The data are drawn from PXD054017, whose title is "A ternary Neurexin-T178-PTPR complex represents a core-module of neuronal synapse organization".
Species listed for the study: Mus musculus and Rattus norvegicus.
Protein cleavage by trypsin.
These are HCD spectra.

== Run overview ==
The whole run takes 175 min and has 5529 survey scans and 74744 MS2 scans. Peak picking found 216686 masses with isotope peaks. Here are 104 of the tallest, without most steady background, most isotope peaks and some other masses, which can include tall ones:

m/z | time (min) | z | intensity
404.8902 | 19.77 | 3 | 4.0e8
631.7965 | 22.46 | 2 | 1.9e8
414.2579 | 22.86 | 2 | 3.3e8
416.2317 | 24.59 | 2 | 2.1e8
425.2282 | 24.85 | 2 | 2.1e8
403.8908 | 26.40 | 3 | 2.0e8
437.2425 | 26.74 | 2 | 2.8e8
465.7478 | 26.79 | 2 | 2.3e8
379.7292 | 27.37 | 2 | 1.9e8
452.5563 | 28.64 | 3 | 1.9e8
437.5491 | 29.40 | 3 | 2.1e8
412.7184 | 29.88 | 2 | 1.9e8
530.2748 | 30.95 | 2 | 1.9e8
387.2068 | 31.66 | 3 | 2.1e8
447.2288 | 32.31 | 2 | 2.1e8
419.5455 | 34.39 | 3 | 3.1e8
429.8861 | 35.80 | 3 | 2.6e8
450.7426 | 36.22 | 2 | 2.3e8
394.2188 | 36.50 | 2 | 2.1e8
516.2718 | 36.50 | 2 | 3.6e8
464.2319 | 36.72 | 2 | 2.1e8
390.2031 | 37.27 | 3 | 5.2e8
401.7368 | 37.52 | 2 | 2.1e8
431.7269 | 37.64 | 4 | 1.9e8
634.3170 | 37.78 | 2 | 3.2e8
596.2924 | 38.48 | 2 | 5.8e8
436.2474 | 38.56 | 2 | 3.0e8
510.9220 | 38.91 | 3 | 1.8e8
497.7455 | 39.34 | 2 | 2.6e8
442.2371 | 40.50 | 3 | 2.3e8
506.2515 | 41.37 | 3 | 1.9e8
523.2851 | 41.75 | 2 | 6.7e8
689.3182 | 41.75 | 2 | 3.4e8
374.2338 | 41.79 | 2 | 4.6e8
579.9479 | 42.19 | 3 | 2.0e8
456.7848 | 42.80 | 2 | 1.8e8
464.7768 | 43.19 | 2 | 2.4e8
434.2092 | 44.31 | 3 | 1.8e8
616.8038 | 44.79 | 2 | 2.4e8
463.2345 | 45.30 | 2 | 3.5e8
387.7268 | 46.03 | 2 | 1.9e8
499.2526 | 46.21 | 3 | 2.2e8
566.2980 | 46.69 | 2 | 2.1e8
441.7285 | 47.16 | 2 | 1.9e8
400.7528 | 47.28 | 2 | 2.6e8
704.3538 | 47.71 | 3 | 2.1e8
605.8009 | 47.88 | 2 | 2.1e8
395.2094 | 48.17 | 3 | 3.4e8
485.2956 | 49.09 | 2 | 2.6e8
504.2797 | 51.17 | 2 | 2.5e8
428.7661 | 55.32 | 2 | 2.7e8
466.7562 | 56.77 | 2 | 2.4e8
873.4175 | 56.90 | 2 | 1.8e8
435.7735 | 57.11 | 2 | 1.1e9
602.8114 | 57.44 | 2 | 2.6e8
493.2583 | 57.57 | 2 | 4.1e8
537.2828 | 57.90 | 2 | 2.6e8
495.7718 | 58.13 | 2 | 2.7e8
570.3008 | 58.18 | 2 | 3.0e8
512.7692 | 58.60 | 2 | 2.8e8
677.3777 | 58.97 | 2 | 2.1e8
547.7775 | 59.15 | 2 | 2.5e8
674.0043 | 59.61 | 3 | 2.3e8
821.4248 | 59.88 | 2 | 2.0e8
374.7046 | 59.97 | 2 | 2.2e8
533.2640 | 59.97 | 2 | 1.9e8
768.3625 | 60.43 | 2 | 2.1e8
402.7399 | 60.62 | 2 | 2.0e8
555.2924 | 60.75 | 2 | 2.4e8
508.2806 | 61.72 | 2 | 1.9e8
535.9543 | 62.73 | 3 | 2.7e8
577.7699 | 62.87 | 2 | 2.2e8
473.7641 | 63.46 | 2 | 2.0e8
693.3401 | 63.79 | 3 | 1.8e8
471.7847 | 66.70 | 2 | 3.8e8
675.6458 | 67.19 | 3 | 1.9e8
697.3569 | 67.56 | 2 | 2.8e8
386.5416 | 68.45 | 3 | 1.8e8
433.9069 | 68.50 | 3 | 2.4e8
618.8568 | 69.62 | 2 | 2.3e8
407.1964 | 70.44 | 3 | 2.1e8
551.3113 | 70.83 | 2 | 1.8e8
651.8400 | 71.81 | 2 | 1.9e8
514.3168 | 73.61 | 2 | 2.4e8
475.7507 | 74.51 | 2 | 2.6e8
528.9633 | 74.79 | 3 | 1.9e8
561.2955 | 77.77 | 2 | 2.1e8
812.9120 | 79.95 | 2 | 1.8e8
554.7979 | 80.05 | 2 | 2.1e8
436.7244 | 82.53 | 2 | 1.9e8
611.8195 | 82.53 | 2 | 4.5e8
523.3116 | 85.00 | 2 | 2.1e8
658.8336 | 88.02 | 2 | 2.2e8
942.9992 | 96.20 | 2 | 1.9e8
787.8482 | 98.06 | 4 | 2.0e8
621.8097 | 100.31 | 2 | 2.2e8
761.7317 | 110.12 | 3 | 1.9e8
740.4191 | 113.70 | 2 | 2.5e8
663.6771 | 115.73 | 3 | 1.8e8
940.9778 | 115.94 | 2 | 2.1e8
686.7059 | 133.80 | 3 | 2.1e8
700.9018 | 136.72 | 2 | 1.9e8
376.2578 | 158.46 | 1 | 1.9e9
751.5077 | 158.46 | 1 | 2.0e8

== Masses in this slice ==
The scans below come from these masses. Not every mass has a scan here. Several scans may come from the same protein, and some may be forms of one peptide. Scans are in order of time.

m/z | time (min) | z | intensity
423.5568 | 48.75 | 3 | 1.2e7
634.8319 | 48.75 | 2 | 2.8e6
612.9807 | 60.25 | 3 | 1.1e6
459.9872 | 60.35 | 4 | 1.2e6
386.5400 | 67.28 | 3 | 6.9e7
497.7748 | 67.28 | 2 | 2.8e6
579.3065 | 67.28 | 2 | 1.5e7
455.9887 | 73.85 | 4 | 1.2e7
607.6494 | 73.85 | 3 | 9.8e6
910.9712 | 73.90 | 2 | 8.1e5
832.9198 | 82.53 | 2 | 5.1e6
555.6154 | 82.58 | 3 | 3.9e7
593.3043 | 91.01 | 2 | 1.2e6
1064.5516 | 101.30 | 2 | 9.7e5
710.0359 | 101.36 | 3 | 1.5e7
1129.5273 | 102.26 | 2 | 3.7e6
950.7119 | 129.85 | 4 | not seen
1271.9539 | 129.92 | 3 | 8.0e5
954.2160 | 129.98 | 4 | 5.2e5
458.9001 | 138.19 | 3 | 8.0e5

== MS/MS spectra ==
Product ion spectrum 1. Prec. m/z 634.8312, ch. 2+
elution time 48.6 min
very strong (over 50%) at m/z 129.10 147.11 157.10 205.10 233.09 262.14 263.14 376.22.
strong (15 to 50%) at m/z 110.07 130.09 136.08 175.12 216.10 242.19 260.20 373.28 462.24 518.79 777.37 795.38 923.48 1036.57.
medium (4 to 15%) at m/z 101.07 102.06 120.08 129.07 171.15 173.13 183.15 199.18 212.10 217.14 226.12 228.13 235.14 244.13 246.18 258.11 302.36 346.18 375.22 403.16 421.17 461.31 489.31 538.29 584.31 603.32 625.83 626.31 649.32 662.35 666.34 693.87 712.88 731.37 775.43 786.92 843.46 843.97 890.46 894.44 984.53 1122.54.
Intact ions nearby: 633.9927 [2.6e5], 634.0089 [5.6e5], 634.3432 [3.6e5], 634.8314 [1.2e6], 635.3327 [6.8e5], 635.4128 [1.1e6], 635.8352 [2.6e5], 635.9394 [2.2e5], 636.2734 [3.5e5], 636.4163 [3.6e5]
Marked peaks:
* 101.07 = imm(Q)
* 102.06 = imm(E)
* 129.10 = y1-H2O
* 130.09 = y1-NH3
* 136.08 = imm(Y)
* 147.11 = y1
* 205.10 = a2
* 233.09 = b2
* 242.19 = int LK
* 244.13 = y2-H2O
* 258.11 = int EQ
* 262.14 = y2
* 346.18 = b3
* 375.22 = y3
* 403.16 = int EQY-H2O
* 421.17 = int EQY
* 462.24 = y7(2+)
* 518.79 = y8(2+)
* 538.29 = y4
* 584.31 = y9(2+)
* 603.32 = b5
* 625.83 = precursor-H2O(2+)
* 626.31 = precursor-NH3(2+)
* 649.32 = y5-NH3
* 666.34 = y5
* 731.37 = b6
* 777.37 = y6-H2O
* 795.38 = y6
* 894.44 = b7
* 923.48 = y7
* 1036.57 = y8
* 1122.54 = b9
Best hit: TMLKEQYIDK (confidence 99%)
From: A-type potassium channel modulatory protein DPP6 (Dpp6, Q9Z218)

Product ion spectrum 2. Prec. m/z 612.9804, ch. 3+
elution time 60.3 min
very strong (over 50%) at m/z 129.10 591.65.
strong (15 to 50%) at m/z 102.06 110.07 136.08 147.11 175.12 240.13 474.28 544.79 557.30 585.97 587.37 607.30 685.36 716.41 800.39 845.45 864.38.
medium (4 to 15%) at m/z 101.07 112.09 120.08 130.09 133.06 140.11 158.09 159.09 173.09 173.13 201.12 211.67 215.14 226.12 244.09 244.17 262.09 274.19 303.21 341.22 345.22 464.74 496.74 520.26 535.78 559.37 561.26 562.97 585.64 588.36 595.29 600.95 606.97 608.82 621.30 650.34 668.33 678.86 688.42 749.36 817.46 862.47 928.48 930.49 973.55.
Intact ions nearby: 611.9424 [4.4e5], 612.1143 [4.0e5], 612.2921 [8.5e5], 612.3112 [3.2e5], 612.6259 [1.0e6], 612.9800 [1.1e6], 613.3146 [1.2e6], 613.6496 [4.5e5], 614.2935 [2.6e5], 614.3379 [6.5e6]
Marked peaks:
* 101.07 = imm(Q)
* 102.06 = imm(E)
* 112.09 = imm(R-NH3)
* 120.08 = imm(F)
* 158.09 = y1-NH3
* 175.12 = y1
* 274.19 = y2
* 345.22 = y3
* 464.74 = y8-CH4SO(2+)
* 474.28 = b4
* 496.74 = y8(2+)
* 535.78 = b9-H2O(2+)
* 544.79 = b9(2+)
* 557.30 = y5-CH4SO
* 559.37 = a5
* 561.26 = y9(2+)
* 587.37 = b5
* 591.65 = precursor-CH4SO(3+)
* 606.97 = precursor-H2O(3+)
* 607.30 = precursor-NH3(3+)
* 608.82 = b10(2+)
* 621.30 = y5
* 685.36 = y6-CH4SO
* 688.42 = a6
* 716.41 = b6
* 749.36 = y6
* 800.39 = y7-CH4SO
* 817.46 = a7
* 845.45 = b7
* 864.38 = y7
* 928.48 = y8-CH4SO
* 973.55 = b8
Best hit: RLGFLEEKDQM[Oxidation]EAVR (confidence 99%)
From: A-type potassium channel modulatory protein DPP6 (Dpp6, Q9Z218)

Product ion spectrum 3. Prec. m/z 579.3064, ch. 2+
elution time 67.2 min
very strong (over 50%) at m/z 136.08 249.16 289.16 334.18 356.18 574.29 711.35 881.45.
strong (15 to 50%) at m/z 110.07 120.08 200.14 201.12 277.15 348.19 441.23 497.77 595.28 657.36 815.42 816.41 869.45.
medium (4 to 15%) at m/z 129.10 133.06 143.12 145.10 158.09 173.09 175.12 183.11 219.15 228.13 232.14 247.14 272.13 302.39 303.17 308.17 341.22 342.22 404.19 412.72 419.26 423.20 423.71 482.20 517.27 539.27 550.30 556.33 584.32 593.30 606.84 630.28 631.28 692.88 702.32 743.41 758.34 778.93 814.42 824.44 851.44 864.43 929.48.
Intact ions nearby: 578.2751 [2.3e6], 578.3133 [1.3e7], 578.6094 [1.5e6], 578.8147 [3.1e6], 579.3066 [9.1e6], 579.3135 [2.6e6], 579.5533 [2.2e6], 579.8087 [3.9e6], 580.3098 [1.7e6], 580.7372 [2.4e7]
Marked peaks:
* 110.07 = imm(H)
* 136.08 = imm(Y)
* 158.09 = y1-NH3
* 175.12 = y1
* 249.16 = a2
* 272.13 = y2-NH3
* 277.15 = b2
* 289.16 = y2
* 308.17 = int GLH
* 334.18 = b3
* 356.18 = y6(2+)
* 404.19 = y3
* 412.72 = y7(2+)
* 423.20 = int HGLD
* 441.23 = y8(2+)
* 497.77 = y9(2+)
* 517.27 = y4
* 556.33 = a5
* 574.29 = y5
* 584.32 = b5
* 711.35 = y6
* 824.44 = y7
* 851.44 = b8-H2O
* 864.43 = y8-NH3
* 869.45 = b8
* 881.45 = y8
Best hit: YLGLHGLDNR (confidence 99%)
From: A-type potassium channel modulatory protein DPP6 (Dpp6, Q9Z218)

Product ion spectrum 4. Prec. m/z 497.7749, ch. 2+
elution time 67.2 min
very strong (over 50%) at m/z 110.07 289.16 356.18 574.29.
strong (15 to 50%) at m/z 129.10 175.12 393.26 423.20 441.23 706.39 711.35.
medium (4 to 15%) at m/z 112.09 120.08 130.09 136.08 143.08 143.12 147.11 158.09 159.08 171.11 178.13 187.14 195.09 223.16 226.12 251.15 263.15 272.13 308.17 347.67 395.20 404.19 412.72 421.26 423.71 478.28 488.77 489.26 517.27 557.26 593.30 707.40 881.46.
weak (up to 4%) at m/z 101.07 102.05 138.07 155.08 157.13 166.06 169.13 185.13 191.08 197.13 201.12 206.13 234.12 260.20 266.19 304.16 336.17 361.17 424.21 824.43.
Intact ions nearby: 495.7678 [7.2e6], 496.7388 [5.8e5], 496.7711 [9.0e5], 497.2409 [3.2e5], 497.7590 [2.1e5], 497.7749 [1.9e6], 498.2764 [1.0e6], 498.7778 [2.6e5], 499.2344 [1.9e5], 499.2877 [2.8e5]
Compared with scan 3, this peptide measures about 163.06 Da lighter. The two peak together, so the shorter may have broken off the longer in the ion source. Recurring here: that scan's y4, y5, y6, y6(2+), y7, y7(2+), y8 and y8(2+). Shifted by that mass: scan 3's b3 to 171.11 (b2 here), b5 to 421.26 (b4 here), b8 to 706.39 (b7 here).
Marked peaks:
* 110.07 = imm(H)
* 112.09 = imm(R-NH3)
* 143.12 = a2
* 158.09 = y1-NH3
* 171.11 = b2
* 175.12 = y1
* 195.09 = int HG
* 223.16 = int LH-CO
* 251.15 = int LH
* 266.19 = b3-H2O
* 272.13 = y2-NH3
* 289.16 = y2
* 308.17 = int GLH
* 347.67 = y6-NH3(2+)
* 356.18 = y6(2+)
* 393.26 = a4
* 404.19 = y3
* 412.72 = y7(2+)
* 421.26 = b4
* 423.20 = int HGLD
* 424.21 = int HGLD 13C
* 441.23 = y8(2+)
* 478.28 = b5
* 488.77 = precursor-H2O(2+)
* 489.26 = precursor-NH3(2+)
* 517.27 = y4
* 557.26 = y5-NH3
* 574.29 = y5
* 706.39 = b7
* 707.40 = b7 13C
* 711.35 = y6
* 824.43 = y7
* 881.46 = y8
Best hit: LGLHGLDNR (confidence 99%)
From: A-type potassium channel modulatory protein DPP6 (Dpp6, Q9Z218)

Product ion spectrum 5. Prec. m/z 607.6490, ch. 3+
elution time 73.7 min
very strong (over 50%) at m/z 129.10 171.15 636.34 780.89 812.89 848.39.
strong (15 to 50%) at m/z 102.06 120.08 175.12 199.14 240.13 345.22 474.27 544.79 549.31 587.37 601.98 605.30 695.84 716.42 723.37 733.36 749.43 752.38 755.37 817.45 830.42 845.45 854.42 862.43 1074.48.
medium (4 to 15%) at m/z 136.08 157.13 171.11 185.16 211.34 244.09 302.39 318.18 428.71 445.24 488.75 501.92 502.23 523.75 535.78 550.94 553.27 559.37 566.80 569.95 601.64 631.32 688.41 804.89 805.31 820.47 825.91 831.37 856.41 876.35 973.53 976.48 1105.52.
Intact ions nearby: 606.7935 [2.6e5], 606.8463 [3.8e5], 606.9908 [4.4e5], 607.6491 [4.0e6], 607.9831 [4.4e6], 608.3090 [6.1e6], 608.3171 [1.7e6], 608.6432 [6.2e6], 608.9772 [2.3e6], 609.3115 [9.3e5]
Against scan 2, the neutral mass is about 15.99 Da lighter. The peaks in common include that scan's b4, b5, b6, b7, b8, b9(2+), y1 and y3. Moved by the same mass, divided by the ion's charge: that scan's y5 to 605.30, y6 to 733.36, y7 to 848.39, y8(2+) to 488.75, y9(2+) to 553.27.
Marked peaks:
* 102.06 = imm(E)
* 120.08 = imm(F)
* 175.12 = y1
* 318.18 = int LGF
* 345.22 = y3
* 474.27 = b4
* 488.75 = y8(2+)
* 535.78 = b9-H2O(2+)
* 544.79 = b9(2+)
* 553.27 = y9(2+)
* 559.37 = a5
* 587.37 = b5
* 601.64 = precursor-H2O(3+)
* 601.98 = precursor-NH3(3+)
* 605.30 = y5
* 688.41 = a6
* 716.42 = b6
* 733.36 = y6
* 817.45 = a7
* 831.37 = y7-NH3
* 845.45 = b7
* 848.39 = y7
* 973.53 = b8
* 976.48 = y8
* 1105.52 = y9
Best hit: RLGFLEEKDQMEAVR (confidence 99%)
From: A-type potassium channel modulatory protein DPP6 (Dpp6, Q9Z218)

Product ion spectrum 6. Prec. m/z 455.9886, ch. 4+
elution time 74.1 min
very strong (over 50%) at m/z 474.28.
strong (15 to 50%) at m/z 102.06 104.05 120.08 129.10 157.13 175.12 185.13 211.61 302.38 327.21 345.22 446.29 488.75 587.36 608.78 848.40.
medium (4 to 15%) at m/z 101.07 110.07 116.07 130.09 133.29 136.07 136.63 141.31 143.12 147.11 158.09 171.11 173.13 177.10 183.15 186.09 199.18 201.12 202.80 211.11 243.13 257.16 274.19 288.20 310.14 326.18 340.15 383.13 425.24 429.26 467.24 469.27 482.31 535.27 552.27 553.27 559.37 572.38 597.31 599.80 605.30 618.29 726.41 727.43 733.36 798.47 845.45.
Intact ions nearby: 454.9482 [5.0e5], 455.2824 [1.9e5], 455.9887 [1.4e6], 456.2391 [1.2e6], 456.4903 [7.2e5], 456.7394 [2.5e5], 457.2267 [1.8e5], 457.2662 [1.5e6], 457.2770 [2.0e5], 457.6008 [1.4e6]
Same neutral mass as scan 5, in a different charge state and at about the same time. Shared peaks include that scan's b7, y1, y3, y5, y6, y7, y8(2+) and y9(2+).
Marked peaks:
* 101.07 = imm(Q)
* 102.06 = imm(E)
* 104.05 = imm(M)
* 120.08 = imm(F)
* 143.12 = int LG-CO
* 158.09 = y1-NH3
* 171.11 = int LG
* 175.12 = y1
* 243.13 = int LE
* 257.16 = y2-NH3
* 274.19 = y2
* 327.21 = b3
* 345.22 = y3
* 446.29 = a4
* 474.28 = b4
* 488.75 = y8(2+)
* 553.27 = y9(2+)
* 559.37 = a5
* 587.36 = b5
* 605.30 = y5
* 608.78 = y10-H2O(2+)
* 733.36 = y6
* 845.45 = b7
* 848.40 = y7
Best hit: RLGFLEEKDQMEAVR (confidence 99%)
From: A-type potassium channel modulatory protein DPP6 (Dpp6, Q9Z218)

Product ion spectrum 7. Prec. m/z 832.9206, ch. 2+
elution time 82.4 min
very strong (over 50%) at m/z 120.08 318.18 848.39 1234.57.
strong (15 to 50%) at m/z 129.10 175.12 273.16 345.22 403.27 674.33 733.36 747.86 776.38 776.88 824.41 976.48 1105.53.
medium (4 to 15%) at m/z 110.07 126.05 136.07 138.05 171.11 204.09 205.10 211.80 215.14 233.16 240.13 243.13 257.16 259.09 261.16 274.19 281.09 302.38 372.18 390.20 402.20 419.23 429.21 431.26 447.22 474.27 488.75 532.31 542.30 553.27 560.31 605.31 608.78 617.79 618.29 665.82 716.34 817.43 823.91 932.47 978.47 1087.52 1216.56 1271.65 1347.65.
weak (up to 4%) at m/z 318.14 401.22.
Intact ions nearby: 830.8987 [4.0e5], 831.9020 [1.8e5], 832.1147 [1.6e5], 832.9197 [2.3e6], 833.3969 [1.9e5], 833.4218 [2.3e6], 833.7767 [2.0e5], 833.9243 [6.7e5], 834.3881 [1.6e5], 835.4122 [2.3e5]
Relative to scan 5, this peptide measures about 156.10 Da lighter. The peaks in common include that scan's y3, y5, y6, y7, y8, y8(2+), y9 and y9(2+). Moved by the same mass: that scan's b4 to 318.18 (b3 here), b5 to 431.26 (b4 here), b6 to 560.31 (b5 here), b8 to 817.43 (b7 here).
Marked peaks:
* 120.08 = imm(F)
* 171.11 = b2
* 175.12 = y1
* 205.10 = int GF
* 215.14 = int LE-CO
* 233.16 = int FL-CO
* 243.13 = int LE
* 257.16 = y2-NH3
* 259.09 = int EE
* 261.16 = int FL
* 274.19 = y2
* 318.18 = b3
* 345.22 = y3
* 372.18 = int LEE
* 390.20 = int FLE
* 403.27 = a4
* 431.26 = b4
* 447.22 = int GFLE
* 474.27 = y4
* 488.75 = y8(2+)
* 532.31 = a5
* 542.30 = b5-H2O
* 553.27 = y9(2+)
* 560.31 = b5
* 605.31 = y5
* 608.78 = y10-H2O(2+)
* 617.79 = y10(2+)
* 618.29 = y10(2+) 13C
* 665.82 = y11-NH3(2+)
* 674.33 = y11(2+)
* 716.34 = y6-NH3
* 733.36 = y6
* 747.86 = y12(2+)
* 776.38 = y13(2+)
* 776.88 = y13(2+) 13C
* 817.43 = b7
* 823.91 = precursor-H2O(2+)
* 824.41 = precursor-NH3(2+)
* 848.39 = y7
* 932.47 = b8
* 976.48 = y8
* 1087.52 = y9-H2O
* 1105.53 = y9
* 1216.56 = y10-H2O
* 1234.57 = y10
* 1347.65 = y11
Best hit: LGFLEEKDQMEAVR (confidence 99%)
From: A-type potassium channel modulatory protein DPP6 (Dpp6, Q9Z218)

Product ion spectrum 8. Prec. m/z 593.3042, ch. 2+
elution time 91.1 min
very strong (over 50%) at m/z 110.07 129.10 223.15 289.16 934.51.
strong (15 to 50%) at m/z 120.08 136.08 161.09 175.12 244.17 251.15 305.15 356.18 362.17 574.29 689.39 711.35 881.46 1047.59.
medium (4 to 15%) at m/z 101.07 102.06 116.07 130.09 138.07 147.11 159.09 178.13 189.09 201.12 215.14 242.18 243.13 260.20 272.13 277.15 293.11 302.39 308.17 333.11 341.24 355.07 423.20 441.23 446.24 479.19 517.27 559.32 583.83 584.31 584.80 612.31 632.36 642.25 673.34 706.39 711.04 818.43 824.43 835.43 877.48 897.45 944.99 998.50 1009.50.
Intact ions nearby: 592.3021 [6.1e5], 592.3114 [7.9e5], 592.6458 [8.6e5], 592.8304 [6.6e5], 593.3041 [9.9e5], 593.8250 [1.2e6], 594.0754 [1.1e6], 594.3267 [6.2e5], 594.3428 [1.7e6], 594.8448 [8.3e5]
Compared with scan 3, the neutral mass is about 28.00 Da heavier. Recurring here: that scan's y1, y2, y5, y6, y6(2+), y8 and y8(2+). Shifted by that mass: that scan's b2 to 305.15, b3 to 362.17, b5 to 612.31, b8 to 897.45.
Marked peaks:
* 110.07 = imm(H)
* 136.08 = imm(Y)
* 175.12 = y1
* 223.15 = int LH-CO
* 251.15 = int LH
* 272.13 = y2-NH3
* 277.15 = a2
* 289.16 = y2
* 305.15 = b2
* 308.17 = int GLH
* 356.18 = y6(2+)
* 362.17 = b3
* 423.20 = int HGLD
* 441.23 = y8(2+)
* 574.29 = y5
* 584.31 = a5
* 612.31 = b5
* 711.35 = y6
* 881.46 = y8
* 897.45 = b8
Best hit: [Formyl]-YLGLHGLDNR (confidence 85%)
From: A-type potassium channel modulatory protein DPP6 (Dpp6, Q9Z218)

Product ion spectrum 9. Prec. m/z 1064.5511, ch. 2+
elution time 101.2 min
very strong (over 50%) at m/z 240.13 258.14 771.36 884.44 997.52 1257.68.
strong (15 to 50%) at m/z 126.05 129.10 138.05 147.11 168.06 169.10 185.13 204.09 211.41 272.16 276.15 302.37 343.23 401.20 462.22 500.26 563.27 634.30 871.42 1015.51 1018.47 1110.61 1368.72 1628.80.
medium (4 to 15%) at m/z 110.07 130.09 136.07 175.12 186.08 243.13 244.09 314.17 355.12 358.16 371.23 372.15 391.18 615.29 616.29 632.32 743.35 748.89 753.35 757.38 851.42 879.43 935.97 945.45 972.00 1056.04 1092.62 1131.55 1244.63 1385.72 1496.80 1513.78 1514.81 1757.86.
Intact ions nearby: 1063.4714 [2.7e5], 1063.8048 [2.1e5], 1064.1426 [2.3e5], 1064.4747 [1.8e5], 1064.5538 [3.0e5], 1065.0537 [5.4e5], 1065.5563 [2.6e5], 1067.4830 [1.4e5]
Marked peaks:
* 110.07 = imm(H)
* 129.10 = y1-H2O
* 130.09 = y1-NH3
* 147.11 = y1
* 169.10 = b2-H2O
* 185.13 = int AL
* 240.13 = b3-H2O
* 243.13 = int LE
* 244.09 = int DQ
* 258.14 = b3
* 272.16 = int SAL
* 276.15 = y2
* 314.17 = int ALE
* 343.23 = a4
* 358.16 = int LED
* 371.23 = b4
* 372.15 = int DQQ
* 391.18 = y3
* 401.20 = int SALE
* 462.22 = y4
* 500.26 = b5
* 563.27 = y5
* 615.29 = b6
* 616.29 = y6-H2O
* 634.30 = y6
* 743.35 = b7
* 748.89 = y13-NH3(2+)
* 753.35 = y7-H2O
* 757.38 = y13(2+)
* 771.36 = y7
* 871.42 = b8
* 879.43 = y15(2+)
* 884.44 = y8
* 935.97 = y16(2+)
* 997.52 = y9
* 1018.47 = b9
* 1056.04 = precursor-NH3(2+)
* 1092.62 = y10-H2O
* 1110.61 = y10
* 1131.55 = b10
* 1244.63 = b11
* 1257.68 = y11
* 1368.72 = y12-NH3
* 1385.72 = y12
* 1496.80 = y13-NH3
* 1513.78 = y13
* 1628.80 = y14
* 1757.86 = y15
Best hit: VSALEDQQFLIIHATADEK (confidence 99%)
From: A-type potassium channel modulatory protein DPP6 (Dpp6, Q9Z218)

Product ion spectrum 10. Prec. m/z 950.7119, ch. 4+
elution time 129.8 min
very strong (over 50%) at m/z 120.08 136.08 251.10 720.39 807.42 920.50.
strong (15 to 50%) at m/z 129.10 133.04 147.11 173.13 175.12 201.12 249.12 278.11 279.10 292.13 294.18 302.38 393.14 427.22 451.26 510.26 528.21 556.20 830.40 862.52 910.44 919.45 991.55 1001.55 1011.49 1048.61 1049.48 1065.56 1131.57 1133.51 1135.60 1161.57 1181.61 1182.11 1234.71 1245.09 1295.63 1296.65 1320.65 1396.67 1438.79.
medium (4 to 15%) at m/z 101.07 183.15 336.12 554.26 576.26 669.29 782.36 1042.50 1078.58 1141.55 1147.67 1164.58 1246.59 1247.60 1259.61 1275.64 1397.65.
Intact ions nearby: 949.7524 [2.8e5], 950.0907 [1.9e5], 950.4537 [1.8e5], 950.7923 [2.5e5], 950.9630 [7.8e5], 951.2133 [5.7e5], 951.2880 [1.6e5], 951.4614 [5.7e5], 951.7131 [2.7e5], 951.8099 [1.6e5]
Marked peaks:
* 101.07 = imm(Q)
* 120.08 = imm(F)
* 129.10 = y1-H2O
* 133.04 = imm(C(cam))
* 136.08 = imm(Y)
* 147.11 = y1
* 173.13 = int LS-CO
* 201.12 = int LS
* 249.12 = int TF
* 251.10 = a2
* 278.11 = int YGG
* 279.10 = b2
* 294.18 = y2
* 336.12 = b3
* 393.14 = b4
* 427.22 = int PITD
* 510.26 = y4
* 528.21 = a5
* 556.20 = b5
* 669.29 = b6
* 720.39 = y6
* 807.42 = y7
* 920.50 = y8
* 991.55 = y9
* 1078.58 = y10
* 1133.51 = b10
* 1135.60 = y11
* 1246.59 = b11
* 1247.60 = b11 13C
* 1295.63 = y12
* 1296.65 = y12 13C
* 1396.67 = y13
Best hit: DYGGYLSTYILPAKGENQGQTFTC[Carbamidomethyl]GSALSPITDFK (confidence 99%)
From: A-type potassium channel modulatory protein DPP6 (Dpp6, Q9Z218)

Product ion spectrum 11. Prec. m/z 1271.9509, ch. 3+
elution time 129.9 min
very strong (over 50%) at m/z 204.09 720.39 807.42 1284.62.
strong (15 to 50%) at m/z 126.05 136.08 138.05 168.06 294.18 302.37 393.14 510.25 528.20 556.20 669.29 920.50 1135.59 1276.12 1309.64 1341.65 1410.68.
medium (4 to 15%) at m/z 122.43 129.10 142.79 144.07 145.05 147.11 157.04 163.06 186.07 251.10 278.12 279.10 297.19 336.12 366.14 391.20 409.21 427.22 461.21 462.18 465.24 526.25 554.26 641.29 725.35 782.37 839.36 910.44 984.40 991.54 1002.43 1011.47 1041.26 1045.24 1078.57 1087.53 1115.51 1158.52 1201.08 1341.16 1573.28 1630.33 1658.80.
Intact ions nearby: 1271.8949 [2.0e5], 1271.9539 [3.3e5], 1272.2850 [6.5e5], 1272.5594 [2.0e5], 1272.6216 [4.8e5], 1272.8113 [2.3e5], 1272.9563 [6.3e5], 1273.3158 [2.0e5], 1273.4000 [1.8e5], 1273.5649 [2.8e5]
Compared with scan 10, the neutral mass is about 14.01 Da heavier. Shared peaks include that scan's y2, y4, y6, y7, y8, y9, y10 and y11. Shifted by that mass: that scan's y12 to 1309.64, y13 to 1410.68.
Marked peaks:
* 129.10 = y1-H2O
* 136.08 = imm(Y)
* 147.11 = y1
* 251.10 = a2
* 278.12 = int YGG
* 279.10 = b2
* 294.18 = y2
* 297.19 = int PAK
* 336.12 = b3
* 391.20 = y3-H2O
* 393.14 = b4
* 409.21 = y3
* 427.22 = int PITD
* 465.24 = int YLST
* 510.25 = y4
* 528.20 = a5
* 556.20 = b5
* 641.29 = a6
* 669.29 = b6
* 720.39 = y6
* 807.42 = y7
* 839.36 = b8-H2O
* 920.50 = y8
* 991.54 = y9
* 1002.43 = b9-H2O
* 1078.57 = y10
* 1115.51 = b10-H2O
* 1135.59 = y11
* 1276.12 = y24-NH3(2+)
* 1284.62 = y24(2+)
* 1309.64 = y12
* 1341.16 = y25(2+)
* 1341.65 = y25(2+) 13C
* 1410.68 = y13
* 1573.28 = y29(2+)
* 1658.80 = y15
Best hit: DYGGYLSTYILPAKGENQGQTFTC[Propionamide]GSALSPITDFK (confidence 90%)
From: A-type potassium channel modulatory protein DPP6 (Dpp6, Q9Z218)

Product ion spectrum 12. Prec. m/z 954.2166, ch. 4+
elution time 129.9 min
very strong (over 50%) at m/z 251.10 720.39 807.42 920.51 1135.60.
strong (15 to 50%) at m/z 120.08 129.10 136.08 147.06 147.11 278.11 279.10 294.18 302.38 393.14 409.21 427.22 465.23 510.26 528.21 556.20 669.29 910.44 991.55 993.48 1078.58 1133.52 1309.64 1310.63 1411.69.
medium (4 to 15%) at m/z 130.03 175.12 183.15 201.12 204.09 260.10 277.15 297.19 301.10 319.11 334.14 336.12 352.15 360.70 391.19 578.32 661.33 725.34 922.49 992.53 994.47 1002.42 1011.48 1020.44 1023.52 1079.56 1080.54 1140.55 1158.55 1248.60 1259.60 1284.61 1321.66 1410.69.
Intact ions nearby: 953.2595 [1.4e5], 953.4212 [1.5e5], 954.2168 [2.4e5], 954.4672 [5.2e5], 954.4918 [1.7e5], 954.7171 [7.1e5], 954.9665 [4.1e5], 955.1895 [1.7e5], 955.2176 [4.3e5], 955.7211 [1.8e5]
Same neutral mass as scan 11, at another charge and at about the same time. Shared peaks include scan 11's y7, y8, y9, y10, y11, y12, y13 and y24(2+).
Marked peaks:
* 120.08 = imm(F)
* 129.10 = y1-H2O
* 136.08 = imm(Y)
* 147.11 = y1
* 201.12 = int LS
* 251.10 = a2
* 277.15 = y2-NH3
* 278.11 = int YGG
* 279.10 = b2
* 294.18 = y2
* 297.19 = int PAK
* 301.10 = int C[Propionamide]GS-H2O
* 319.11 = int C[Propionamide]GS
* 334.14 = int STY-H2O
* 336.12 = b3
* 352.15 = int STY
* 360.70 = y6(2+)
* 391.19 = y3-H2O
* 393.14 = b4
* 409.21 = y3
* 427.22 = int PITD
* 465.23 = int YLST
* 510.26 = y4
* 528.21 = a5
* 556.20 = b5
* 669.29 = b6
* 720.39 = y6
* 807.42 = y7
* 920.51 = y8
* 991.55 = y9
* 1002.42 = b9-H2O
* 1020.44 = b9
* 1078.58 = y10
* 1133.52 = b10
* 1135.60 = y11
* 1284.61 = y24(2+)
* 1309.64 = y12
* 1310.63 = y12 13C
* 1410.69 = y13
* 1411.69 = y13 13C
Best hit: DYGGYLSTYILPAKGENQGQTFTC[Propionamide]GSALSPITDFK (confidence 90%)
From: A-type potassium channel modulatory protein DPP6 (Dpp6, Q9Z218)

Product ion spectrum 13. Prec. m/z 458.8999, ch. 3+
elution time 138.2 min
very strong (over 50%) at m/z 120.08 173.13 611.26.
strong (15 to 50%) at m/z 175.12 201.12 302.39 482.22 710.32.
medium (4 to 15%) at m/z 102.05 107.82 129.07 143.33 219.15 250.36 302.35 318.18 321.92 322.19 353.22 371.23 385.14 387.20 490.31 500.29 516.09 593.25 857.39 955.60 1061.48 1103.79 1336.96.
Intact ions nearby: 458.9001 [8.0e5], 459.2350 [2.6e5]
Marked peaks:
* 102.05 = imm(E)
* 120.08 = imm(F)
* 173.13 = a2
* 175.12 = y1
* 201.12 = b2
* 318.18 = int IGF
* 322.19 = y2
* 353.22 = b4-H2O
* 371.23 = b4
* 482.22 = y3
* 500.29 = b5-H2O
* 593.25 = y4-H2O
* 611.26 = y4
* 710.32 = y5
* 857.39 = y6
* 1061.48 = y8
Best hit: SIIGFFVEC[Carbamidomethyl]FR (confidence 99%)
From: A-type potassium channel modulatory protein DPP6 (Dpp6, Q9Z218)

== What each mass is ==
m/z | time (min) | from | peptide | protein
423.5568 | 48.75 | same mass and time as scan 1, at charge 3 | TMLKEQYIDK | Dpp6
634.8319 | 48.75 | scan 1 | TMLKEQYIDK | Dpp6
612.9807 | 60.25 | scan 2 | RLGFLEEKDQM[Oxidation]EAVR | Dpp6
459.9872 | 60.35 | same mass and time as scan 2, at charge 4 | RLGFLEEKDQM[Oxidation]EAVR | Dpp6
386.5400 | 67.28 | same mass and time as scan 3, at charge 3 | YLGLHGLDNR | Dpp6
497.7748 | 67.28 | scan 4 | LGLHGLDNR | Dpp6
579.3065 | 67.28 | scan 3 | YLGLHGLDNR | Dpp6
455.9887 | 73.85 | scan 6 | RLGFLEEKDQMEAVR | Dpp6
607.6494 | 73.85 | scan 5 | RLGFLEEKDQMEAVR | Dpp6
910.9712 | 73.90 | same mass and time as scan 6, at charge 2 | RLGFLEEKDQMEAVR | Dpp6
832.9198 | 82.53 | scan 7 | LGFLEEKDQMEAVR | Dpp6
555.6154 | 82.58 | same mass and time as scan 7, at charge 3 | LGFLEEKDQMEAVR | Dpp6
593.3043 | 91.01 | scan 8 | [Formyl]-YLGLHGLDNR | Dpp6
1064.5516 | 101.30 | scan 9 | VSALEDQQFLIIHATADEK | Dpp6
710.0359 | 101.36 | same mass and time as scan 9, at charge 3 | VSALEDQQFLIIHATADEK | Dpp6
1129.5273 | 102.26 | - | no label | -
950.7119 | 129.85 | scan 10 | DYGGYLSTYILPAKGENQGQTFTC[Carbamidomethyl]GSALSPITDFK | Dpp6
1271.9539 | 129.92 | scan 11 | DYGGYLSTYILPAKGENQGQTFTC[Propionamide]GSALSPITDFK | Dpp6
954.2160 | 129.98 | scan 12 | DYGGYLSTYILPAKGENQGQTFTC[Propionamide]GSALSPITDFK | Dpp6
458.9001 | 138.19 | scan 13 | SIIGFFVEC[Carbamidomethyl]FR | Dpp6

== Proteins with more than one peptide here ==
- Scans 1, 2, 3, 4, 5, 6, 7, 8, 9, 10, 11, 12 and 13: 8 peptides of A-type potassium channel modulatory protein DPP6 (Dpp6, Q9Z218). These scans cover residues 618-642, 651-685, 695-704, 715-733 and 777-787 of its 804 residues.